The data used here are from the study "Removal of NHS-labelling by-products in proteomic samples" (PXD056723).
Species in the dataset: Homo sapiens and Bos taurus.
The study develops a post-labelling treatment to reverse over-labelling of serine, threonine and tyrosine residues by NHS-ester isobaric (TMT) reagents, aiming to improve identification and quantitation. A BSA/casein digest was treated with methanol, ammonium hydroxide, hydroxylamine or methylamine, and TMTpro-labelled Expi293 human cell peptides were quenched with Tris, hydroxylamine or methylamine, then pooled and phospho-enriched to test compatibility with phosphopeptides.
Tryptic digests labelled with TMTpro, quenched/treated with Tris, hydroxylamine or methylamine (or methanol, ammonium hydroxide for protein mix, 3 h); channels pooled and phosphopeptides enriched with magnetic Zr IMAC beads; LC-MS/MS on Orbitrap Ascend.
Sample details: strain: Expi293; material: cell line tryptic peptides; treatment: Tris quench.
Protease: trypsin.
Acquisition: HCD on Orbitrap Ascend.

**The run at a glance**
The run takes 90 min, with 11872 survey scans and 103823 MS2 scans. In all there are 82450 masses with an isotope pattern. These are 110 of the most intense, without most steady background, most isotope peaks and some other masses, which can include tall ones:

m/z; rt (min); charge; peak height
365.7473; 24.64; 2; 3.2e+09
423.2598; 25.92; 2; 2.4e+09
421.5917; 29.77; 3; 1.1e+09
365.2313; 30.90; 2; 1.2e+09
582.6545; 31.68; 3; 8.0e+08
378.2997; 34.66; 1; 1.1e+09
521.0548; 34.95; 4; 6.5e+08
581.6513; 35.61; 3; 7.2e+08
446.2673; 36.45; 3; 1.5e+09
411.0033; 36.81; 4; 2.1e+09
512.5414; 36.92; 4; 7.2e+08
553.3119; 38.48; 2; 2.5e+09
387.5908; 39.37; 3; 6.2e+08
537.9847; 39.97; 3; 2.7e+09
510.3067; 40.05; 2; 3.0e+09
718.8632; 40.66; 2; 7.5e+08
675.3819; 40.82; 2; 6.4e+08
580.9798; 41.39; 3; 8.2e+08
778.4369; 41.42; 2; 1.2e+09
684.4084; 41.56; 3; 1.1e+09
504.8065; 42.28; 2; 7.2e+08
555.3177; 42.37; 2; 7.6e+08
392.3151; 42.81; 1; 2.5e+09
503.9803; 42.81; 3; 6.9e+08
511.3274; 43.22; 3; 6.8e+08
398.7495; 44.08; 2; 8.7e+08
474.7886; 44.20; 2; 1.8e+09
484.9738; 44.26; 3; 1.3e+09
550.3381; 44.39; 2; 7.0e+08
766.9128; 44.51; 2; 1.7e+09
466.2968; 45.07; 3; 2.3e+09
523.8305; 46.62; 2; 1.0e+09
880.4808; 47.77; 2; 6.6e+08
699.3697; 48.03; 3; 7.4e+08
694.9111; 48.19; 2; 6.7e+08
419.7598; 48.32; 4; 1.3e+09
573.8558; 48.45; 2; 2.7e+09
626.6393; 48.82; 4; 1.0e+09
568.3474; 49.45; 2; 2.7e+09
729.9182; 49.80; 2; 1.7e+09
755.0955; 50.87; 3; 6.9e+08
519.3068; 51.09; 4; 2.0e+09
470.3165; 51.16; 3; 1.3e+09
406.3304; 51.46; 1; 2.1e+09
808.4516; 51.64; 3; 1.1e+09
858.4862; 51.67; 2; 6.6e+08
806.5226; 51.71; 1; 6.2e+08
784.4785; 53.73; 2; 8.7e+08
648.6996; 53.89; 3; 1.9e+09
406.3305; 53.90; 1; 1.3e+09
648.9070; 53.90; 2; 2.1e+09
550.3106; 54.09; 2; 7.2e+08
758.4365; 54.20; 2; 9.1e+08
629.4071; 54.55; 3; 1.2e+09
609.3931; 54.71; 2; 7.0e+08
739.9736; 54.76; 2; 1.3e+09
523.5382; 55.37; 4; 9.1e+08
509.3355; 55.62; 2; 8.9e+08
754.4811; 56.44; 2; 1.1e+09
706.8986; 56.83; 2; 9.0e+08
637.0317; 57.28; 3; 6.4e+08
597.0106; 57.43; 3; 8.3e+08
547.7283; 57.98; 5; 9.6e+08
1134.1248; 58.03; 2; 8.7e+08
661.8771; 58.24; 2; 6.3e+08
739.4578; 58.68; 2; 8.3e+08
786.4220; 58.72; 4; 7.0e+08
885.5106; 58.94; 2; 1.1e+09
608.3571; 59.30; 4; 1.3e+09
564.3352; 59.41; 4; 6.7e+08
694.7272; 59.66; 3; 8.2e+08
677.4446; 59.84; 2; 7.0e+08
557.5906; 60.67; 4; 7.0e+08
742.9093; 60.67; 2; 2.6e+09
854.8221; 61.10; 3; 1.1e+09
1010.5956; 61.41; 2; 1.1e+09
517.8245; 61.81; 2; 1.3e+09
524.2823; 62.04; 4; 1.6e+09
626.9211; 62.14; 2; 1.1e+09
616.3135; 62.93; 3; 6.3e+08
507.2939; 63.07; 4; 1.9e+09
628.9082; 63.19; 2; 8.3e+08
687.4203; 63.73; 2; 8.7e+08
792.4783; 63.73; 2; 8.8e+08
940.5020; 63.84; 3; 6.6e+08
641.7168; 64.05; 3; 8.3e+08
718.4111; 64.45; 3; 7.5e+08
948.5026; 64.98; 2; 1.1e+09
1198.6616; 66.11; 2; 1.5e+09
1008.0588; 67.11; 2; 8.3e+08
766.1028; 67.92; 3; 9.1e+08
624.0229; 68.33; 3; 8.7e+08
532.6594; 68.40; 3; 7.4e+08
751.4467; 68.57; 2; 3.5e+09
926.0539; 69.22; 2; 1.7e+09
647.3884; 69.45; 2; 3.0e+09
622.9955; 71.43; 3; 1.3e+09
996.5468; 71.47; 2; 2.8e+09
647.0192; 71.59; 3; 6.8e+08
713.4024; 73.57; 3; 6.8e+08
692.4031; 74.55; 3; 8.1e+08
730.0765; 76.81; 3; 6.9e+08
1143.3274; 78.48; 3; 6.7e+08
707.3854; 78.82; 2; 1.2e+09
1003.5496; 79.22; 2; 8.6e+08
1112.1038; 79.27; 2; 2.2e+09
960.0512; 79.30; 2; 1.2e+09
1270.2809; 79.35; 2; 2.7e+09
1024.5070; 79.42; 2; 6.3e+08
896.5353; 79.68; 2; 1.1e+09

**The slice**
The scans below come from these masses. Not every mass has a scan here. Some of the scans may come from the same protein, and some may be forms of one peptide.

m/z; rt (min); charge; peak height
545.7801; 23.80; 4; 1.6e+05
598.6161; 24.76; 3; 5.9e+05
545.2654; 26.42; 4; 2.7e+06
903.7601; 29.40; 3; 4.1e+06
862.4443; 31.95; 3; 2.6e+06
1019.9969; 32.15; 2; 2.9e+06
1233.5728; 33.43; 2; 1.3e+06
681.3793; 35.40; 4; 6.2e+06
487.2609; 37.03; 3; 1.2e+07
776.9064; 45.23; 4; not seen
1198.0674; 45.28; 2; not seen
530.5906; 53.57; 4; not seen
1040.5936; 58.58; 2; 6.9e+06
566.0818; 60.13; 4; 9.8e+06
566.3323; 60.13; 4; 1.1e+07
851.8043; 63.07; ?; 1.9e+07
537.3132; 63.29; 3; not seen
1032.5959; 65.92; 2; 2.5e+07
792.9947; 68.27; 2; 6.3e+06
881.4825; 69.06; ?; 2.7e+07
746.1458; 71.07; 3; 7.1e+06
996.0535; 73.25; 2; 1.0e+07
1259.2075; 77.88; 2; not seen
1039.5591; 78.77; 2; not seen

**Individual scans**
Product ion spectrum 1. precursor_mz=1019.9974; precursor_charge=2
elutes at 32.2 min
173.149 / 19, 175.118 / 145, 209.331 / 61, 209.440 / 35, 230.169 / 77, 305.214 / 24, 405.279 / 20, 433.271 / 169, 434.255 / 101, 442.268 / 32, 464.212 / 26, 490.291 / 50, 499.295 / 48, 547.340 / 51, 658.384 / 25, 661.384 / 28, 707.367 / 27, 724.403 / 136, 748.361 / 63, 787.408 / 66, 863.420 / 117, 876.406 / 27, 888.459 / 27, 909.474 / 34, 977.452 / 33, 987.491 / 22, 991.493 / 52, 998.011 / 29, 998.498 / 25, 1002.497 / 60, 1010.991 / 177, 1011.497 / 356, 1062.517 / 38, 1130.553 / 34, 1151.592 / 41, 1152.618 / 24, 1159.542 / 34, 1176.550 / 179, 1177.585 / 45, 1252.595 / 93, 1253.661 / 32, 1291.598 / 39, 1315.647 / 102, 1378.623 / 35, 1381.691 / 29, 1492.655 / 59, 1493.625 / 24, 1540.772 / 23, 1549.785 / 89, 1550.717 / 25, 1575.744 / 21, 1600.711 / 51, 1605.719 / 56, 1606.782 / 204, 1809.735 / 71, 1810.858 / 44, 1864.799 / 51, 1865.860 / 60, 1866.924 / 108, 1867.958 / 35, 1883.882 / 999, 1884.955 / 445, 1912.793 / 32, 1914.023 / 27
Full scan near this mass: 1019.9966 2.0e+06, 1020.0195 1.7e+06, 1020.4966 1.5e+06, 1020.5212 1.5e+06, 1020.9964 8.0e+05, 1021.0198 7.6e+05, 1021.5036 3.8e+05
Peak labels:
1011.497	prec-NH3²⁺
1176.550	y11
1010.991	prec-H2O²⁺
175.118	y1
434.255	b1
748.361	y7
1492.655	y14
1605.719	y15
991.493	b6
547.340	b2
1291.598	y12
1062.517	b7
1378.623	y13
1159.542	y11-NH3
977.452	y9
661.384	b3
876.406	y8
464.212	y4
305.214	whole tag
Sequence: [TMTpro]-EINSDQATQGNISSDR
Certainty: very strong
Source protein: Sister chromatid cohesion protein PDS5 homolog A (PDS5A, Q29RF7)
Probable second peptide in the scan: [TMTpro]-QGPAETGGQGQPQGPGLR (2+), giving b2 490.291, y5 499.295, b4 658.384, y7 724.403, y12 1151.592, b11 1315.647, y17 1606.782

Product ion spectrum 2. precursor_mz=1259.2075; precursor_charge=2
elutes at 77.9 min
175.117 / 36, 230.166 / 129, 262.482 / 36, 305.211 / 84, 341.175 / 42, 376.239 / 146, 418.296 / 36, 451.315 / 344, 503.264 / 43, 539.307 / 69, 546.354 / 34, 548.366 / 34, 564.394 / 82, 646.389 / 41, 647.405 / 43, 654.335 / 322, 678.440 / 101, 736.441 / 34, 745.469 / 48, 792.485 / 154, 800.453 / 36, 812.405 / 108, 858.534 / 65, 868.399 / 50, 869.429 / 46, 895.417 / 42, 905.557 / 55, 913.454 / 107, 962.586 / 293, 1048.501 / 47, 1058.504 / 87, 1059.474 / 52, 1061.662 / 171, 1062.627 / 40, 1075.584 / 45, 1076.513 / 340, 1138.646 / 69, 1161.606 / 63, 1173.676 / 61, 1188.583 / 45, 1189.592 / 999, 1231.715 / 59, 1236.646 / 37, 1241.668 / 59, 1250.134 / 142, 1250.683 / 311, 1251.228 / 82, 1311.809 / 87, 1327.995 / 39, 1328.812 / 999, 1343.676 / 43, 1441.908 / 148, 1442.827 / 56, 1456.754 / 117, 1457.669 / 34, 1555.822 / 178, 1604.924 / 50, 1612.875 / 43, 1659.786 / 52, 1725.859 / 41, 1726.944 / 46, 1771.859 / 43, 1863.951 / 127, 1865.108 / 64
Peak labels:
1189.592	b8
1328.812	y10
451.315	y1
1076.513	b7
654.335	b3
1250.683	prec-NH3²⁺
962.586	y6
1555.822	b12
1061.662	y7
792.485	y4
1441.908	y11
1456.754	b11
812.405	b5
913.454	b6
678.440	y3
1058.504	b7-H2O
305.211	whole tag
564.394	y2
539.307	b2
1161.606	a8
905.557	y5
1343.676	b10
Sequence: [TMTpro]-AYDGTTYLPGIVGLNNIK[TMTpro]
Certainty: very strong
Source protein: Ubiquitin carboxyl-terminal hydrolase 39 (USP39, Q53GS9)

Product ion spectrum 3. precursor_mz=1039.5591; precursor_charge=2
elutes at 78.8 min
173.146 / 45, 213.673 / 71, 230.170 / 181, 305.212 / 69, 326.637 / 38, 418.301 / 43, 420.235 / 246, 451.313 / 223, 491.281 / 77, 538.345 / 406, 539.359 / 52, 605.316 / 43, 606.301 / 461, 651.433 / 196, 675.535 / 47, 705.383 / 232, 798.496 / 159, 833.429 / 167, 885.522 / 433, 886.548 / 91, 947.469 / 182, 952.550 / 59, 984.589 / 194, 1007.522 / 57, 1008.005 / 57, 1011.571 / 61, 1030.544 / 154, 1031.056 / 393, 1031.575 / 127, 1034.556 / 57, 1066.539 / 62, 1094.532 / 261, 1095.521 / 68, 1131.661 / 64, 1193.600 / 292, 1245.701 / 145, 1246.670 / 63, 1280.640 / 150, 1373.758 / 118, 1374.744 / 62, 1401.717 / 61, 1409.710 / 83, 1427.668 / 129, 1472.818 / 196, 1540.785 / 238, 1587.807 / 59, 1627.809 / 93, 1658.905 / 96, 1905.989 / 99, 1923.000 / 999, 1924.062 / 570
Peak labels:
606.301	b3
885.522	y5
538.345	y2
1031.056	prec-NH3²⁺
1193.600	b8
1094.532	b7
420.235	b1
1540.785	b11
705.383	b4
451.313	y1
1472.818	y10
651.433	y3
984.589	y6
947.469	b6
833.429	b5
798.496	y4
1030.544	prec-H2O²⁺
1280.640	b9
1245.701	y8
1373.758	y9
1658.905	y12
1627.809	b12
1409.710	b10-H2O
491.281	b2
305.212	whole tag
1131.661	y7
1066.539	a7
Sequence: [TMTpro]-DADVQNFVSFISK[TMTpro]
Certainty: very strong
Source protein: Enoyl-CoA delta isomerase 1, mitochondrial (ECI1, P42126)

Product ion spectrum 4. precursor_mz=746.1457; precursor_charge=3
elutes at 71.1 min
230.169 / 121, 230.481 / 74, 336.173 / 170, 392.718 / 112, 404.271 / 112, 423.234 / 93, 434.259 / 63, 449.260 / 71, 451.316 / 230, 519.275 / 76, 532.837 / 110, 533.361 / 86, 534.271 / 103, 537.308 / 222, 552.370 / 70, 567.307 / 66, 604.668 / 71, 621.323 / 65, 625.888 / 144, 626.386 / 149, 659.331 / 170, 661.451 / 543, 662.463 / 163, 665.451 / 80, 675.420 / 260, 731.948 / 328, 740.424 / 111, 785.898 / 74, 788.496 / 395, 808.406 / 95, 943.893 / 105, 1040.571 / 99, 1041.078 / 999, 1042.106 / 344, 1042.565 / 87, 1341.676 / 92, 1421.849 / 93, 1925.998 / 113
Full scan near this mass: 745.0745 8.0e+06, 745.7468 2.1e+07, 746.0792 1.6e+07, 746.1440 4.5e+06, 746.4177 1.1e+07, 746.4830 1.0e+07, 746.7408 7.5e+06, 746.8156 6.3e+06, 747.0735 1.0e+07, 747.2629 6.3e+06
Peak labels:
661.451	y3
788.496	b9²⁺
731.948	b8²⁺
675.420	b7²⁺
451.316	y1
626.386	b6²⁺ isotope
625.888	b6²⁺
434.259	b1
Sequence: [TMTpro]-EALK[TMTpro]EAVILPIK[TMTpro]
Certainty: very strong
Source protein: Vacuolar protein sorting-associated protein 4B (VPS4B, O75351) (or a close relative)

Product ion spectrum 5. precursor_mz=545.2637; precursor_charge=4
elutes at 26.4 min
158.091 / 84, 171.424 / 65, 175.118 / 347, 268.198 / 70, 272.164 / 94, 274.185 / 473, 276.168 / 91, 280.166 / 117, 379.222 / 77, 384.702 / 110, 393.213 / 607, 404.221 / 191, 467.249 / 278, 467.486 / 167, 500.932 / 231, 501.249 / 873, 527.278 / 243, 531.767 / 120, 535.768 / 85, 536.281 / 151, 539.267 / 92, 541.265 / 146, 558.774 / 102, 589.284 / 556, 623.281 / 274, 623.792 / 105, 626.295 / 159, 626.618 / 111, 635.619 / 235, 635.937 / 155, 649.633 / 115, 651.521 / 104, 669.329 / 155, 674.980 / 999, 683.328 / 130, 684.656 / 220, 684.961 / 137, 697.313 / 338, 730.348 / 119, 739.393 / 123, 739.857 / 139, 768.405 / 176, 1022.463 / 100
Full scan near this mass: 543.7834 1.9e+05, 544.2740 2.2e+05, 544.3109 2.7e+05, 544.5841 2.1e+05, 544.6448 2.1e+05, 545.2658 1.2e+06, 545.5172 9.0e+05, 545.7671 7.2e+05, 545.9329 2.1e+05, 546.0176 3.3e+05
Peak labels:
501.249	y8²⁺
393.213	y6²⁺
589.284	b7²⁺
274.185	y2
175.118	y1
697.313	b9²⁺
467.249	b5²⁺
623.281	y10²⁺
635.619	b13³⁺
768.405	y6-NH3
531.767	b6²⁺
280.166	y4²⁺
384.702	y6-NH3²⁺
623.792	b8-H2O²⁺
158.091	y1-NH3
Sequence: [TMTpro]-EREVDEDSEPEREVR
Certainty: very strong
Source protein: Ubiquitin carboxyl-terminal hydrolase 39 (USP39, Q53GS9)

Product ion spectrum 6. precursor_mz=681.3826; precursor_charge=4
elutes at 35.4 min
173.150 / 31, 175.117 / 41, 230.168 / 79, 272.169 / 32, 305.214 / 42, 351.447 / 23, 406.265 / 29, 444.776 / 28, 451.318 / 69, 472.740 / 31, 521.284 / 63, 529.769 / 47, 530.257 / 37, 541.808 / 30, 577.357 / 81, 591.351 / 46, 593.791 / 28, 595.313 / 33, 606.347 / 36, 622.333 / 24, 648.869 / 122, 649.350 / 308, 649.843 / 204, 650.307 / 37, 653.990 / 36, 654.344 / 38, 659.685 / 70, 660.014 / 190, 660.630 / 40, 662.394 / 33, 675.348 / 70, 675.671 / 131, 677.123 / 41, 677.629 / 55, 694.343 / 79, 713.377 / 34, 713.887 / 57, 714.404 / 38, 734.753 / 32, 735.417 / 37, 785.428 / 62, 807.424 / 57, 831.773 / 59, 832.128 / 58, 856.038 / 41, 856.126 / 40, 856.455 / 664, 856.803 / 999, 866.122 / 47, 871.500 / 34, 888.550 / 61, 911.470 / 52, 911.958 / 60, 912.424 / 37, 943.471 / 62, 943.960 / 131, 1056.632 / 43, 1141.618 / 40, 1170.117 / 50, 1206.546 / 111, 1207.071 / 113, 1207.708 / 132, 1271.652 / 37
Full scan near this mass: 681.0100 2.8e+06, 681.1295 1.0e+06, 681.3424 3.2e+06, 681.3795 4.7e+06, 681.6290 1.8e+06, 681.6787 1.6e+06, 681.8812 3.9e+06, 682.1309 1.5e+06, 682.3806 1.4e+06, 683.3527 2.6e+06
Peak labels:
648.869	b6²⁺
577.357	y8²⁺
521.284	b2
785.428	b9²⁺
888.550	y5
713.887	y11²⁺
591.351	b5²⁺
1056.632	y7
677.123	prec-NH3⁴⁺
175.117	y1
713.377	b7²⁺
734.753	y15³⁺
272.169	y2
541.808	b4²⁺
406.265	b1
444.776	y5²⁺
622.333	a3
Sequence: [TMTpro]-TDEK[TMTpro]VDESGPPAPSK[TMTpro]PR
Certainty: strong
Source protein: Sister chromatid cohesion protein PDS5 homolog A (PDS5A, Q29RF7)

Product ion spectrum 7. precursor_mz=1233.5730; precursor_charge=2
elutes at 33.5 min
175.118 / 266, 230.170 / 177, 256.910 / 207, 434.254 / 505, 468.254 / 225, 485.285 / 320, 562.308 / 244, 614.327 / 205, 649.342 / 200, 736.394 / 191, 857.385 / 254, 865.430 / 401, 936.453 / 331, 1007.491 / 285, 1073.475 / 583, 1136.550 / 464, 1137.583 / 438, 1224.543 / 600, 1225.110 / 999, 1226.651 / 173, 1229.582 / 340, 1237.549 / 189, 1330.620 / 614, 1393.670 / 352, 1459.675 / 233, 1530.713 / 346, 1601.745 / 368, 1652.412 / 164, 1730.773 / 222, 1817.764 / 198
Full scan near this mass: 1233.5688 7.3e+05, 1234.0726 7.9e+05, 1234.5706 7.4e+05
Peak labels:
1330.620	y12
1073.475	y9
434.254	b1
1136.550	b8
865.430	b5
1601.745	y15
1393.670	b11
1530.713	y14
1229.582	y11
936.453	b6
485.285	y4
1007.491	b7
175.118	y1
857.385	y16-NH3²⁺
562.308	b2
1459.675	y13
468.254	y4-NH3
1730.773	y16
614.327	y5
649.342	b3
736.394	b4
Sequence: [TMTpro]-EQSSEAAETGVSENEENPVR
Certainty: very strong
Source protein: Sister chromatid cohesion protein PDS5 homolog A (PDS5A, Q29RF7)

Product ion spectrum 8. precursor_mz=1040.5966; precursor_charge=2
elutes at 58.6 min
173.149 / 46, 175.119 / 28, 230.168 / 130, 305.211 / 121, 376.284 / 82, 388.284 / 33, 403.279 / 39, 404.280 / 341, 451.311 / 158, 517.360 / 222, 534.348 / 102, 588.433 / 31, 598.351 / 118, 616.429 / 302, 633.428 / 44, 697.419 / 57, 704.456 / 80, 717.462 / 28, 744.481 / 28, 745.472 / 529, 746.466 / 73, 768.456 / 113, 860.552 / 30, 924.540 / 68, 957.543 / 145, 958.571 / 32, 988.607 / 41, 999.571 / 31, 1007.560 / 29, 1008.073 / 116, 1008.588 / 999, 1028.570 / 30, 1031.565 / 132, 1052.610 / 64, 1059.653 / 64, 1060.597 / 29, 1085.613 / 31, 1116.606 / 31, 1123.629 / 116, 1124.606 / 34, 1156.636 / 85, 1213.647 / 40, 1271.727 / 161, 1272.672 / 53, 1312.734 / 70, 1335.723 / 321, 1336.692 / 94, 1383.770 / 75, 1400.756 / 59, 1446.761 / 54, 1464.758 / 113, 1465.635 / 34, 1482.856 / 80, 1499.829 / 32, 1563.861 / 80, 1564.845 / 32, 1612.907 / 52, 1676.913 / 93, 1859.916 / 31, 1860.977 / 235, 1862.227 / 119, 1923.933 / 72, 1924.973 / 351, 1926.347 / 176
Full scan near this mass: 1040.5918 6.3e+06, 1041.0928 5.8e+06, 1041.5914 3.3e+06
Peak labels:
745.472	b4
404.280	b1
1335.723	y11
616.429	b3
517.360	b2
1271.727	y11-CH4SO
451.311	y1
957.543	b6
305.211	whole tag
598.351	y2
1123.629	y9
1464.758	y12
768.456	y4
1676.913	y14
1156.636	b9
376.284	a1
1482.856	b13
704.456	y4-CH4SO
1563.861	y13
1383.770	b12
1312.734	b11
924.540	y6
1052.610	y8
1400.756	y12-CH4SO
697.419	y3
1446.761	y12-H2O
1612.907	y14-CH4SO
988.607	y8-CH4SO
1213.647	b10
1499.829	y13-CH4SO
588.433	a3
1085.613	b8
860.552	y6-CH4SO
1028.570	b7
Sequence: [TMTpro]-VLVEPDAGAGVAVM[Oxidation]K[TMTpro]
Certainty: very strong
Source protein: Enoyl-CoA delta isomerase 1, mitochondrial (ECI1, P42126)

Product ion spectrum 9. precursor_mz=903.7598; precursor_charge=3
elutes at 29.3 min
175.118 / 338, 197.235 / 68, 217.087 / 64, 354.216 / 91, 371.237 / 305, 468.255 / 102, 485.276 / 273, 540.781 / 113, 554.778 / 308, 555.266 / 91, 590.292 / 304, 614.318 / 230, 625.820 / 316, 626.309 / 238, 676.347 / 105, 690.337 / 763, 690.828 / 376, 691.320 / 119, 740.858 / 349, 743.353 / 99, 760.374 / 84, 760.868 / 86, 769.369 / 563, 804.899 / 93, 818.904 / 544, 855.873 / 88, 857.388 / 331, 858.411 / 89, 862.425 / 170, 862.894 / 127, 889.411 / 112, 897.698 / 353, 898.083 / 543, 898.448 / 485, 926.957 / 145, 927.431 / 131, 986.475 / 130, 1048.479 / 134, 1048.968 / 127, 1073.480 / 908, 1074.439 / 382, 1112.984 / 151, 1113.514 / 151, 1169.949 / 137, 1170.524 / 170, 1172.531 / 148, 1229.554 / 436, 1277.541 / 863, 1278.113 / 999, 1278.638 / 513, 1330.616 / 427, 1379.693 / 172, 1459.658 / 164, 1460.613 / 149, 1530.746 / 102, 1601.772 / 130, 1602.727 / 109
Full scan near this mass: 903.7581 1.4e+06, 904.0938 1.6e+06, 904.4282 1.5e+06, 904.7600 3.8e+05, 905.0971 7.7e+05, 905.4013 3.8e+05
Against scan 7, this peptide measures about 243.13 Da heavier. Shared peaks include that scan's y1, y4, y5, y9, y12 and y13.
Peak labels:
1073.480	y9
690.337	b10²⁺
769.369	b12²⁺
818.904	b13²⁺
898.083	prec-NH3³⁺
1229.554	y11
1330.616	y12
740.858	b11²⁺
175.118	y1
857.388	y16-NH3²⁺
625.820	b9²⁺
554.778	b7²⁺
371.237	y3
590.292	b8²⁺
485.276	y4
614.318	y5
862.425	b14²⁺
1459.658	y13
1112.984	b18²⁺
1172.531	y10
1048.479	b17²⁺
468.255	y4-NH3
743.353	y6
354.216	y3-NH3
760.868	b12-NH3²⁺
760.374	b12-H2O²⁺
Sequence: [TMTpro]-SREQSSEAAETGVSENEENPVR
Certainty: very strong
Source protein: Sister chromatid cohesion protein PDS5 homolog A (PDS5A, Q29RF7)

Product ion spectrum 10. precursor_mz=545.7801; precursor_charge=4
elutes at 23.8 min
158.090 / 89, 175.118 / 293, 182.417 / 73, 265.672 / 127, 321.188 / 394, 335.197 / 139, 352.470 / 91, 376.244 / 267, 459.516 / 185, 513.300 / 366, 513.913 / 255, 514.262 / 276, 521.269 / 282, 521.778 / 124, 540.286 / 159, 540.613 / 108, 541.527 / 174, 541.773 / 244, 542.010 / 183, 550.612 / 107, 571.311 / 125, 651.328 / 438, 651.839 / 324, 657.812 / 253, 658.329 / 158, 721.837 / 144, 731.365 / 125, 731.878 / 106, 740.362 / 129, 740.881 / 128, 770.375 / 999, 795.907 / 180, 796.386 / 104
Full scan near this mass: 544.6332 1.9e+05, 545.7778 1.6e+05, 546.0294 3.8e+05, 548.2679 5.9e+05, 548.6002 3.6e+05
Peak labels:
770.375	y14²⁺
321.188	b3²⁺
513.300	b2
175.118	y1
521.269	y9²⁺
376.244	b1
513.913	y14³⁺
657.812	y12²⁺
541.773	prec-NH3⁴⁺ isotope
541.527	prec-NH3⁴⁺
721.837	y13²⁺
740.881	b11²⁺
571.311	y5
731.878	b11-H2O²⁺
796.386	b12-H2O²⁺
158.090	y1-NH3
Sequence: [TMTpro]-AHQPQASDANREPVAER
Certainty: strong
Source protein: Centrosomal protein of 68 kDa (CEP68, Q76N32)

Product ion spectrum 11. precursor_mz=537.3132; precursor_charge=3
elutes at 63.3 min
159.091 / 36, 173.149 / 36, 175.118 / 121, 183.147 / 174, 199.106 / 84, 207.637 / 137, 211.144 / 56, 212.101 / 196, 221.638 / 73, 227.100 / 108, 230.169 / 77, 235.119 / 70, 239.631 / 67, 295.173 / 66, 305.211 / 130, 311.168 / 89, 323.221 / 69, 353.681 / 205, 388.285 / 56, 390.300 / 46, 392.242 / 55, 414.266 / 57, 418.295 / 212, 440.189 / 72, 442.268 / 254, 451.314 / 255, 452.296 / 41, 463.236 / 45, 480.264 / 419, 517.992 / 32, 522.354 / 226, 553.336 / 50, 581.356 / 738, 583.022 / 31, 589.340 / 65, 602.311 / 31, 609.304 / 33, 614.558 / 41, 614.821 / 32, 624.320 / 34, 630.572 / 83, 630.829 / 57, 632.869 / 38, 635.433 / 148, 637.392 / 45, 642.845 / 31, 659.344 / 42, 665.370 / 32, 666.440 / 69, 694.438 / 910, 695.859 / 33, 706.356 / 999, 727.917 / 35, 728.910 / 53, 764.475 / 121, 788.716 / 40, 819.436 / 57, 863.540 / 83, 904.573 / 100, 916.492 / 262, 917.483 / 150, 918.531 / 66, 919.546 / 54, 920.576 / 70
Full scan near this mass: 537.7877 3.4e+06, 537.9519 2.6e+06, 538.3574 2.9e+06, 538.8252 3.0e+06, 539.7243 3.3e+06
Peak labels:
706.356	y6
694.438	b3
581.356	b2
480.264	y4
916.492	y8
418.295	b1
353.681	y6²⁺
183.147	internal IP-CO
305.211	whole tag
175.118	y1
227.100	internal PE
904.573	b5
199.106	internal PE-CO
666.440	a3
819.436	y7
211.144	internal IP
390.300	a1
463.236	y4-NH3
609.304	y5
Sequence: [TMTpro]-IYIPLPEPHAR
Certainty: very strong
Source protein: Vacuolar protein sorting-associated protein 4B (VPS4B, O75351)

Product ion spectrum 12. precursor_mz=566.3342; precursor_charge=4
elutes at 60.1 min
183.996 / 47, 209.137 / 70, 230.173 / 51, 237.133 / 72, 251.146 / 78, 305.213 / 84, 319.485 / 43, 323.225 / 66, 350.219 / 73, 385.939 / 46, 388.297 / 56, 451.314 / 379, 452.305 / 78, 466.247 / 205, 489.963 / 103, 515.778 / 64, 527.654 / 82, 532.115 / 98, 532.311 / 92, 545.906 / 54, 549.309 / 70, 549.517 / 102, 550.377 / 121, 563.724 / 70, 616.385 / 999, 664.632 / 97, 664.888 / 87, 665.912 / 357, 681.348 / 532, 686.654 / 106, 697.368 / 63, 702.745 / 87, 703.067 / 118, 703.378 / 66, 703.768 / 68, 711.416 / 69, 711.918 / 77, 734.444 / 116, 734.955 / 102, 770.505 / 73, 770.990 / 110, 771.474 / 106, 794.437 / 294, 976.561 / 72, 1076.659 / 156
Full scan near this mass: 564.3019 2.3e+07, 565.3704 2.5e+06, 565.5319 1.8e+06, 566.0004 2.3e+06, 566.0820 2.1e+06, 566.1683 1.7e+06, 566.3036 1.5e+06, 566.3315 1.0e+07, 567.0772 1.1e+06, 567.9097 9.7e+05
Peak labels:
616.385	y8²⁺
681.348	b3
451.314	y1
665.912	y9²⁺
794.437	b4
466.247	b5²⁺
550.377	y2
734.444	y10²⁺
489.963	y10³⁺
305.213	whole tag
527.654	y11³⁺
251.146	internal IH
237.133	internal HV
209.137	internal HV-CO
515.778	b6²⁺
Sequence: [TMTpro]-FNDIHVPVRLESVK[TMTpro] via the M+1 peak
Certainty: strong
Source protein: Sister chromatid cohesion protein PDS5 homolog A (PDS5A, Q29RF7)

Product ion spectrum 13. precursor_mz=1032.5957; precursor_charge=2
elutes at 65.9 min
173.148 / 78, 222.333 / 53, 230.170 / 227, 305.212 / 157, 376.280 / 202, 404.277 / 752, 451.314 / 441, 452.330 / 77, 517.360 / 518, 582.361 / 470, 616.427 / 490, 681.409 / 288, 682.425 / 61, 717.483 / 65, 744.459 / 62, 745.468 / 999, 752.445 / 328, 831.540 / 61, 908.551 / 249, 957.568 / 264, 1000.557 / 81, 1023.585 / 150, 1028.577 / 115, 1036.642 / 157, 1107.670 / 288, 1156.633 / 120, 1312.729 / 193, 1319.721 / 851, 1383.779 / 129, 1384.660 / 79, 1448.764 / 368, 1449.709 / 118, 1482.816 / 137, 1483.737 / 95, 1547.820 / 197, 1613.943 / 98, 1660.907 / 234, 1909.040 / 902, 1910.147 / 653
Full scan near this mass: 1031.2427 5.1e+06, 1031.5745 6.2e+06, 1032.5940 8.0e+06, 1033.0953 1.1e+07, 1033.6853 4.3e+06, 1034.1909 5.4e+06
Relative to scan 8, this peptide measures about 16.00 Da lighter. Shared peaks include that scan's b2, b3, b4, b7, b9, b11, b12 and y1. Moved by the same mass: scan 8's y2 to 582.361, y3 to 681.409, y4 to 752.445, y6 to 908.551, y11 to 1319.721.
Peak labels:
745.468	b4
1319.721	y11
404.277	b1
517.360	b2
616.427	b3
582.361	y2
451.314	y1
1448.764	y12
752.445	y4
681.409	y3
957.568	b6
908.551	y6
1660.907	y14
376.280	a1
1547.820	y13
1312.729	b11
305.212	whole tag
1023.585	prec-H2O²⁺
1482.816	b13
1383.779	b12
1156.633	b9
1028.577	b7
Sequence: [TMTpro]-VLVEPDAGAGVAVMK[TMTpro]
Certainty: very strong
Source protein: Enoyl-CoA delta isomerase 1, mitochondrial (ECI1, P42126)

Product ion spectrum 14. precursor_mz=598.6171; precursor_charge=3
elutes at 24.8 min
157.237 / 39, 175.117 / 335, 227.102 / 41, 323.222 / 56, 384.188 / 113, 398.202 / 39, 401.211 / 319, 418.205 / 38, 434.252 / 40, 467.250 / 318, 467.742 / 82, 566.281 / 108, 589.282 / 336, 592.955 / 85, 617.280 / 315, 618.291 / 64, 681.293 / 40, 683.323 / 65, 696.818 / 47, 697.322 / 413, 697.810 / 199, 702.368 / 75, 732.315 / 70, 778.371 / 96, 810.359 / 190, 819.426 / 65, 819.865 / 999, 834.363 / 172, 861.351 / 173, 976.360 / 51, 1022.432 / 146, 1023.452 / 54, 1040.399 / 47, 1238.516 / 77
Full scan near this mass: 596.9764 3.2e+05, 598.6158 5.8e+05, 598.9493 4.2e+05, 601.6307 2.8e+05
Relative to scan 5, the neutral mass is about 384.20 Da lighter. Recurring here: that scan's b5²⁺, b7²⁺, b9²⁺ and y1.
Peak labels:
697.322	b9²⁺
589.282	b7²⁺
175.117	y1
401.211	y3
467.250	b5²⁺
617.280	y5
810.359	b11²⁺
861.351	y7
384.188	y3-NH3
592.955	prec-NH3³⁺
702.368	b3-NH3
732.315	y6
976.360	y8
227.102	internal EP
434.252	b1
Sequence: [TMTpro]-EREVDEDSEPER
Certainty: very strong
Source protein: Ubiquitin carboxyl-terminal hydrolase 39 (USP39, Q53GS9)

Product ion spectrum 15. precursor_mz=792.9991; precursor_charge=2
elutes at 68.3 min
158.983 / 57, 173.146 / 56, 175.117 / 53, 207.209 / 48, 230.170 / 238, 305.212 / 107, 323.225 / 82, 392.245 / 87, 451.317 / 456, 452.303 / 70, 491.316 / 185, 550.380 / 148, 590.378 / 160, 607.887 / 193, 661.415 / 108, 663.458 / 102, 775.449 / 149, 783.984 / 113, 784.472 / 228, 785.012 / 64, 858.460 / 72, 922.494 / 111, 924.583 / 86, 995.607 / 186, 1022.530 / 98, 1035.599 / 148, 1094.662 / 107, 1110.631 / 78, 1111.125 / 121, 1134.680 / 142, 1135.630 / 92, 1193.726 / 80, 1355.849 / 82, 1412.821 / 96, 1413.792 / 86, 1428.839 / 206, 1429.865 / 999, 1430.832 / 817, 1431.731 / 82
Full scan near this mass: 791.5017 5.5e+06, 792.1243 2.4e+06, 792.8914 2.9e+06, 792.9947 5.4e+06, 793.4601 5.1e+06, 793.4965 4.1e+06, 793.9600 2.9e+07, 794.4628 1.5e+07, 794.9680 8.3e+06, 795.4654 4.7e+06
Peak labels:
451.317	y1
784.472	prec-NH3²⁺
995.607	y6
491.316	b2
590.378	b3
775.449	b5
550.380	y2
1035.599	b7
1134.680	b8
783.984	prec-H2O²⁺
661.415	b4
305.212	whole tag
1094.662	y7
663.458	y3
392.245	b1
924.583	y5
1193.726	y8
Sequence: [TMTpro]-SVVANFIVK[TMTpro]
Certainty: very strong
Source protein: Sister chromatid cohesion protein PDS5 homolog A (PDS5A, Q29RF7)

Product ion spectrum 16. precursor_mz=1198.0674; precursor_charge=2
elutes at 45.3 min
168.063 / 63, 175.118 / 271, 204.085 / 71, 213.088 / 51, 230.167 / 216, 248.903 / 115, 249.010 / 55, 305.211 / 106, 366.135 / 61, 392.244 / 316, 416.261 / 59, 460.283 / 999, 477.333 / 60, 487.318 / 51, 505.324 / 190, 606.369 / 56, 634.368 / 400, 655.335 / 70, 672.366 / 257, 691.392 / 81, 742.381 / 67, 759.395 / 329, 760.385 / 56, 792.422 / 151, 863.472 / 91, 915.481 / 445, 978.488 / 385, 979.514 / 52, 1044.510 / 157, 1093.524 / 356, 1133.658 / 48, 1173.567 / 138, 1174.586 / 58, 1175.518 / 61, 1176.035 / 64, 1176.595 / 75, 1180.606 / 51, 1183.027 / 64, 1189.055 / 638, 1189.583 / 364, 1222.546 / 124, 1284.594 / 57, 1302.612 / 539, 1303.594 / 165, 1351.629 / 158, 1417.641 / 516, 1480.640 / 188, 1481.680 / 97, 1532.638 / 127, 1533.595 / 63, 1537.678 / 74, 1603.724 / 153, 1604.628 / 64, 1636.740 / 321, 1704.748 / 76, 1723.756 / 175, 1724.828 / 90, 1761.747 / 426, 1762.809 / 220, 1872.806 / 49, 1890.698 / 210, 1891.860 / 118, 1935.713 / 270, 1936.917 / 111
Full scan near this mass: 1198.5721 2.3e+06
Peak labels:
460.283	y4
1189.055	prec-H2O²⁺
1302.612	y12
1417.641	y13
915.481	y9
1761.747	y17
634.368	b3
978.488	b7
1093.524	b8
759.395	y7
1636.740	b13
392.244	b1
175.118	y1
672.366	y6
505.324	b2
1480.640	b11
1723.756	b14
1351.629	b10
1044.510	y10
1603.724	y15
792.422	b5
1173.567	y11
1532.638	y14
1222.546	b9
305.211	whole tag
863.472	b6
691.392	b4
1704.748	y16
1537.678	b12
655.335	y6-NH3
742.381	y7-NH3
477.333	a2
1284.594	y12-H2O
606.369	a3
213.088	internal PD
487.318	b2-H2O
1872.806	y18-H2O
Sequence: [TMTpro]-SIEGTADDEEEGVSPDTAIR
Certainty: very strong
Source protein: Sister chromatid cohesion protein PDS5 homolog A (PDS5A, Q29RF7)

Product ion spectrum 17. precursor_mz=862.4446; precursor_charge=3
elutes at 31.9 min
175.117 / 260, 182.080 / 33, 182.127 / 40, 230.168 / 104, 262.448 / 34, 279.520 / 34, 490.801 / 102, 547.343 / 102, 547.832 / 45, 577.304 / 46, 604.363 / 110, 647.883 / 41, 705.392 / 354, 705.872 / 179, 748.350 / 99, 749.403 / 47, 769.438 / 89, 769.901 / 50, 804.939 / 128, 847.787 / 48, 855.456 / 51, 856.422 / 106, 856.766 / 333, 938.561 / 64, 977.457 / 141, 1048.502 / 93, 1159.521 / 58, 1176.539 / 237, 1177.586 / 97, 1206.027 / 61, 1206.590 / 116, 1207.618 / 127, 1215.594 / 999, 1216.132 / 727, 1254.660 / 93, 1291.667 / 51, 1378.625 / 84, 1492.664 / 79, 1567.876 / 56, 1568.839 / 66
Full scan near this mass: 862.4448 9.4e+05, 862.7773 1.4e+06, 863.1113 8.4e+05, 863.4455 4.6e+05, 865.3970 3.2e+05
Against scan 1, this peptide measures about 546.33 Da heavier. Recurring here: that scan's y1, y7, y9, y11, y13 and y14.
Peak labels:
705.392	b7²⁺
856.766	prec-NH3³⁺
175.117	y1
1176.539	y11
977.457	y9
804.939	b9²⁺
604.363	b5²⁺
547.343	b4²⁺
490.801	b3²⁺
748.350	y7
1048.502	y10
769.438	b8²⁺
1378.625	y13
1492.664	y14
1159.521	y11-NH3
855.456	b10²⁺
577.304	y5
647.883	b6²⁺
Sequence: [TMTpro]-NK[TMTpro]EINSDQATQGNISSDR
Certainty: very strong
Source protein: Sister chromatid cohesion protein PDS5 homolog A (PDS5A, Q29RF7)

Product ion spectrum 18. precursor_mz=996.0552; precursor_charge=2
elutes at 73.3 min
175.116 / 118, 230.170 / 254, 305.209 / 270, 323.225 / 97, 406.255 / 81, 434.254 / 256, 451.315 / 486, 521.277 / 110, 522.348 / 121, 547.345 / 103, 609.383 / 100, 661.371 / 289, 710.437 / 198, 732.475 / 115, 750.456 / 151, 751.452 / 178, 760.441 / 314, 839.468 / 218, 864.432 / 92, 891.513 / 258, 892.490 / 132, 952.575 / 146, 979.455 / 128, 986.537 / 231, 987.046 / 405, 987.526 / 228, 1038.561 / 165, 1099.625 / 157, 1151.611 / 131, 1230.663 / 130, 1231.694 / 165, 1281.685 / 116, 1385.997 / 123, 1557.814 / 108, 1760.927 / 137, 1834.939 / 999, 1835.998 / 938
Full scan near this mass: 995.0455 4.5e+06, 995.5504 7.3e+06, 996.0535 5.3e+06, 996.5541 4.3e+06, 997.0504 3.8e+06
Peak labels:
451.315	y1
987.046	prec-NH3²⁺
760.441	b4
661.371	b3
434.254	b1
986.537	prec-H2O²⁺
839.468	y5
710.437	y4
1038.561	b6
1099.625	y7
952.575	y6
1230.663	y8
522.348	y2
547.345	b2
609.383	y3
406.255	a1
Sequence: [TMTpro]-ELNVMFIETSAK[TMTpro] via the M+1 peak
Certainty: strong
Source protein: Ras-related protein Rab-6A (RAB6A, P20340)

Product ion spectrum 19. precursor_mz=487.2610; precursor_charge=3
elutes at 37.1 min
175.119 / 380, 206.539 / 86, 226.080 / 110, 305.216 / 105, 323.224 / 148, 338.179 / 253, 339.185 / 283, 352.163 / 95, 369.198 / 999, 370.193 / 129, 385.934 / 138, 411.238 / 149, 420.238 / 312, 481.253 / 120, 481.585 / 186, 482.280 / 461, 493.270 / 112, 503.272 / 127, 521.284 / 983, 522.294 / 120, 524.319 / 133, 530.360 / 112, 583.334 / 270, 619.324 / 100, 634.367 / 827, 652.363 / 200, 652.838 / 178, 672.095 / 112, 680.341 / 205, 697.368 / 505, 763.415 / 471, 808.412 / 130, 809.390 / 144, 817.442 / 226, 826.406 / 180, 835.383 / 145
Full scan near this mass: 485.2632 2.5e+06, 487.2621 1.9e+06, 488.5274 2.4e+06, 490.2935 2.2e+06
Peak labels:
369.198	y3
521.284	b2
634.367	b3
697.368	y6
763.415	b4
482.280	y4
175.119	y1
420.238	b1
583.334	y5
680.341	y6-NH3
481.585	prec-NH3³⁺
826.406	y7
809.390	y7-NH3
808.412	y7-H2O
503.272	b2-H2O
481.253	prec-H2O³⁺
Sequence: [TMTpro]-DTLENTIGHR
Certainty: very strong
Source protein: Enoyl-CoA delta isomerase 1, mitochondrial (ECI1, P42126)

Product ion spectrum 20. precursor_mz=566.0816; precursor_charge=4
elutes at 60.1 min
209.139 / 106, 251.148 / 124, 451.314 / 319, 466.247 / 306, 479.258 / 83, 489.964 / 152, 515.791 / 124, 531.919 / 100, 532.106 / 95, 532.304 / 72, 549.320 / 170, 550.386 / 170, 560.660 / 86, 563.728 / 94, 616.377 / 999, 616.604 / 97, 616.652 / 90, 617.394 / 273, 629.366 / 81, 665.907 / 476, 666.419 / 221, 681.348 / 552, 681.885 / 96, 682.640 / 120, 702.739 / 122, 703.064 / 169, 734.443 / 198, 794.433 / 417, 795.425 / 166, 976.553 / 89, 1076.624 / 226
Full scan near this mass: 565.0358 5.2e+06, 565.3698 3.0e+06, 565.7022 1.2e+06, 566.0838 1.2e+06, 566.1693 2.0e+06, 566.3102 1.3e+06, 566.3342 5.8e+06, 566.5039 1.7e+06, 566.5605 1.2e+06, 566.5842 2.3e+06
Peak labels:
616.377	y8²⁺
681.348	b3
665.907	y9²⁺
794.433	b4
451.314	y1
466.247	b5²⁺
734.443	y10²⁺
550.386	y2
489.964	y10³⁺
251.148	internal IH
515.791	b6²⁺
Sequence: [TMTpro]-FNDIHVPVRLESVK[TMTpro]
Certainty: strong
Source protein: Sister chromatid cohesion protein PDS5 homolog A (PDS5A, Q29RF7)

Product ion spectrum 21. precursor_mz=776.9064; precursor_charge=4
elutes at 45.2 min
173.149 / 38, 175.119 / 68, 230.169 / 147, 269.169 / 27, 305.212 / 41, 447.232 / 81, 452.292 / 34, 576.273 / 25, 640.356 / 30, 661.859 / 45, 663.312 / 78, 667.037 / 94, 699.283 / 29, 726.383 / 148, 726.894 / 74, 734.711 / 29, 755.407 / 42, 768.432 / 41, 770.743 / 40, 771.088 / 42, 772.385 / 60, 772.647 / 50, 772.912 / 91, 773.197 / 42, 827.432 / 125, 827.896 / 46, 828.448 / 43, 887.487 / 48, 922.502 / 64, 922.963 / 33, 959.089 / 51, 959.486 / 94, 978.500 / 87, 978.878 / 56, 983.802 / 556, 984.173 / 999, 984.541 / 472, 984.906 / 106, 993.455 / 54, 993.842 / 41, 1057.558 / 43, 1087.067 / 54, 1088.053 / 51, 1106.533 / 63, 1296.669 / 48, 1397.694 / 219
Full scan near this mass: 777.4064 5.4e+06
Peak labels:
726.383	y11²⁺
827.432	b9²⁺
667.037	y13³⁺
447.232	y5
663.312	y7
175.119	y1
1106.533	b7
772.647	prec-NH3⁴⁺
661.859	y10²⁺
1057.558	y14²⁺
305.212	whole tag
452.292	b1
640.356	b3
576.273	y6
Sequence: [TMTpro]-FSTYTSDK[TMTpro]DENK[TMTpro]LSEASGGR
Certainty: very strong
Source protein: Zinc finger CCCH domain-containing protein 15 (ZC3H15, Q8WU90)

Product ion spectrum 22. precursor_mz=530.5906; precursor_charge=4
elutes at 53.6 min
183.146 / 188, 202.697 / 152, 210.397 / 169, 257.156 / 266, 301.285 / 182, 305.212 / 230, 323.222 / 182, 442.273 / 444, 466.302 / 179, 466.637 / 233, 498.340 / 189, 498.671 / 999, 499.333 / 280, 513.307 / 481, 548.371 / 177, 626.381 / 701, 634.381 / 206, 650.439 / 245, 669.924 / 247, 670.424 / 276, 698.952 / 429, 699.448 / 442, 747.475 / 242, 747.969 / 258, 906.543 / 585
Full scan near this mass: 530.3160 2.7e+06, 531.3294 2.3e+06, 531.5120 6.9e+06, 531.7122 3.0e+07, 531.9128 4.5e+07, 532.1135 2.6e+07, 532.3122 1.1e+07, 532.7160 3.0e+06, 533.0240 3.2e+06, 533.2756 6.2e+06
Peak labels:
498.671	y8³⁺
626.381	b3
513.307	b2
442.273	b1
699.448	y7²⁺ isotope
698.952	y7²⁺
257.156	b2²⁺
650.439	y6²⁺
747.475	y8²⁺
466.637	y7³⁺ isotope
305.212	whole tag
466.302	y7³⁺
Sequence: [TMTpro]-HALPPGFVLK[TMTpro]K[TMTpro]
Certainty: very strong
Source protein: Zinc finger CCCH domain-containing protein 15 (ZC3H15, Q8WU90)

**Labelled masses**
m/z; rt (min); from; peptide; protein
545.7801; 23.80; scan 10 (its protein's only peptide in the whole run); [TMTpro]-AHQPQASDANREPVAER; CEP68 (rests on one peptide)
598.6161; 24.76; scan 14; [TMTpro]-EREVDEDSEPER; USP39
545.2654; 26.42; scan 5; [TMTpro]-EREVDEDSEPEREVR; USP39
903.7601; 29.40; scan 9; [TMTpro]-SREQSSEAAETGVSENEENPVR; PDS5A
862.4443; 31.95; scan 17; [TMTpro]-NK[TMTpro]EINSDQATQGNISSDR; PDS5A
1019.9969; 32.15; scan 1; [TMTpro]-EINSDQATQGNISSDR; PDS5A
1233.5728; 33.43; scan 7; [TMTpro]-EQSSEAAETGVSENEENPVR; PDS5A
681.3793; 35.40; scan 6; [TMTpro]-TDEK[TMTpro]VDESGPPAPSK[TMTpro]PR; PDS5A
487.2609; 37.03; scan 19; [TMTpro]-DTLENTIGHR; ECI1
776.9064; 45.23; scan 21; [TMTpro]-FSTYTSDK[TMTpro]DENK[TMTpro]LSEASGGR; ZC3H15
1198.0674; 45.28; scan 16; [TMTpro]-SIEGTADDEEEGVSPDTAIR; PDS5A
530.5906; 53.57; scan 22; [TMTpro]-HALPPGFVLK[TMTpro]K[TMTpro]; ZC3H15
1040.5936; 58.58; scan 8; [TMTpro]-VLVEPDAGAGVAVM[Oxidation]K[TMTpro]; ECI1
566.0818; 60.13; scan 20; [TMTpro]-FNDIHVPVRLESVK[TMTpro]; PDS5A
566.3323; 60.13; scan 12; [TMTpro]-FNDIHVPVRLESVK[TMTpro] via the M+1 peak; PDS5A
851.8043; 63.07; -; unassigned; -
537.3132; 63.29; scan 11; [TMTpro]-IYIPLPEPHAR; VPS4B
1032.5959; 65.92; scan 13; [TMTpro]-VLVEPDAGAGVAVMK[TMTpro]; ECI1
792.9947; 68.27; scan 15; [TMTpro]-SVVANFIVK[TMTpro]; PDS5A
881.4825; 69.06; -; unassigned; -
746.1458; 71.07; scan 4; [TMTpro]-EALK[TMTpro]EAVILPIK[TMTpro]; VPS4B (or a close relative)
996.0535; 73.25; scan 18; [TMTpro]-ELNVMFIETSAK[TMTpro] via the M+1 peak; RAB6A
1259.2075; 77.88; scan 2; [TMTpro]-AYDGTTYLPGIVGLNNIK[TMTpro]; USP39
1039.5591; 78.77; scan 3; [TMTpro]-DADVQNFVSFISK[TMTpro]; ECI1

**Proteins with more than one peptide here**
- Scans 1, 6, 7, 9, 12, 15, 16, 17 and 20: 8 peptides of Sister chromatid cohesion protein PDS5 homolog A (PDS5A, Q29RF7). These scans cover residues 332-345, 638-657, 797-805, 1182-1203, 1218-1235 and 1253-1269 of its 1337 residues.
- Scans 2, 5 and 14: 3 peptides of Ubiquitin carboxyl-terminal hydrolase 39 (USP39, Q53GS9). These scans cover residues 75-89 and 214-231 of its 565 residues.
- Scans 3, 8, 13 and 19: 3 peptides of Enoyl-CoA delta isomerase 1, mitochondrial (ECI1, P42126). These scans cover residues 47-61, 191-200 and 271-283 of its 302 residues.
- Scans 4 and 11: 2 peptides of Vacuolar protein sorting-associated protein 4B (VPS4B, O75351). These scans cover residues 144-155 and 296-306 of its 444 residues. 1 of the peptides could also come from a close relative.
- Scans 21 and 22: 2 peptides of Zinc finger CCCH domain-containing protein 15 (ZC3H15, Q8WU90). These scans cover residues 209-219 and 355-374 of its 426 residues.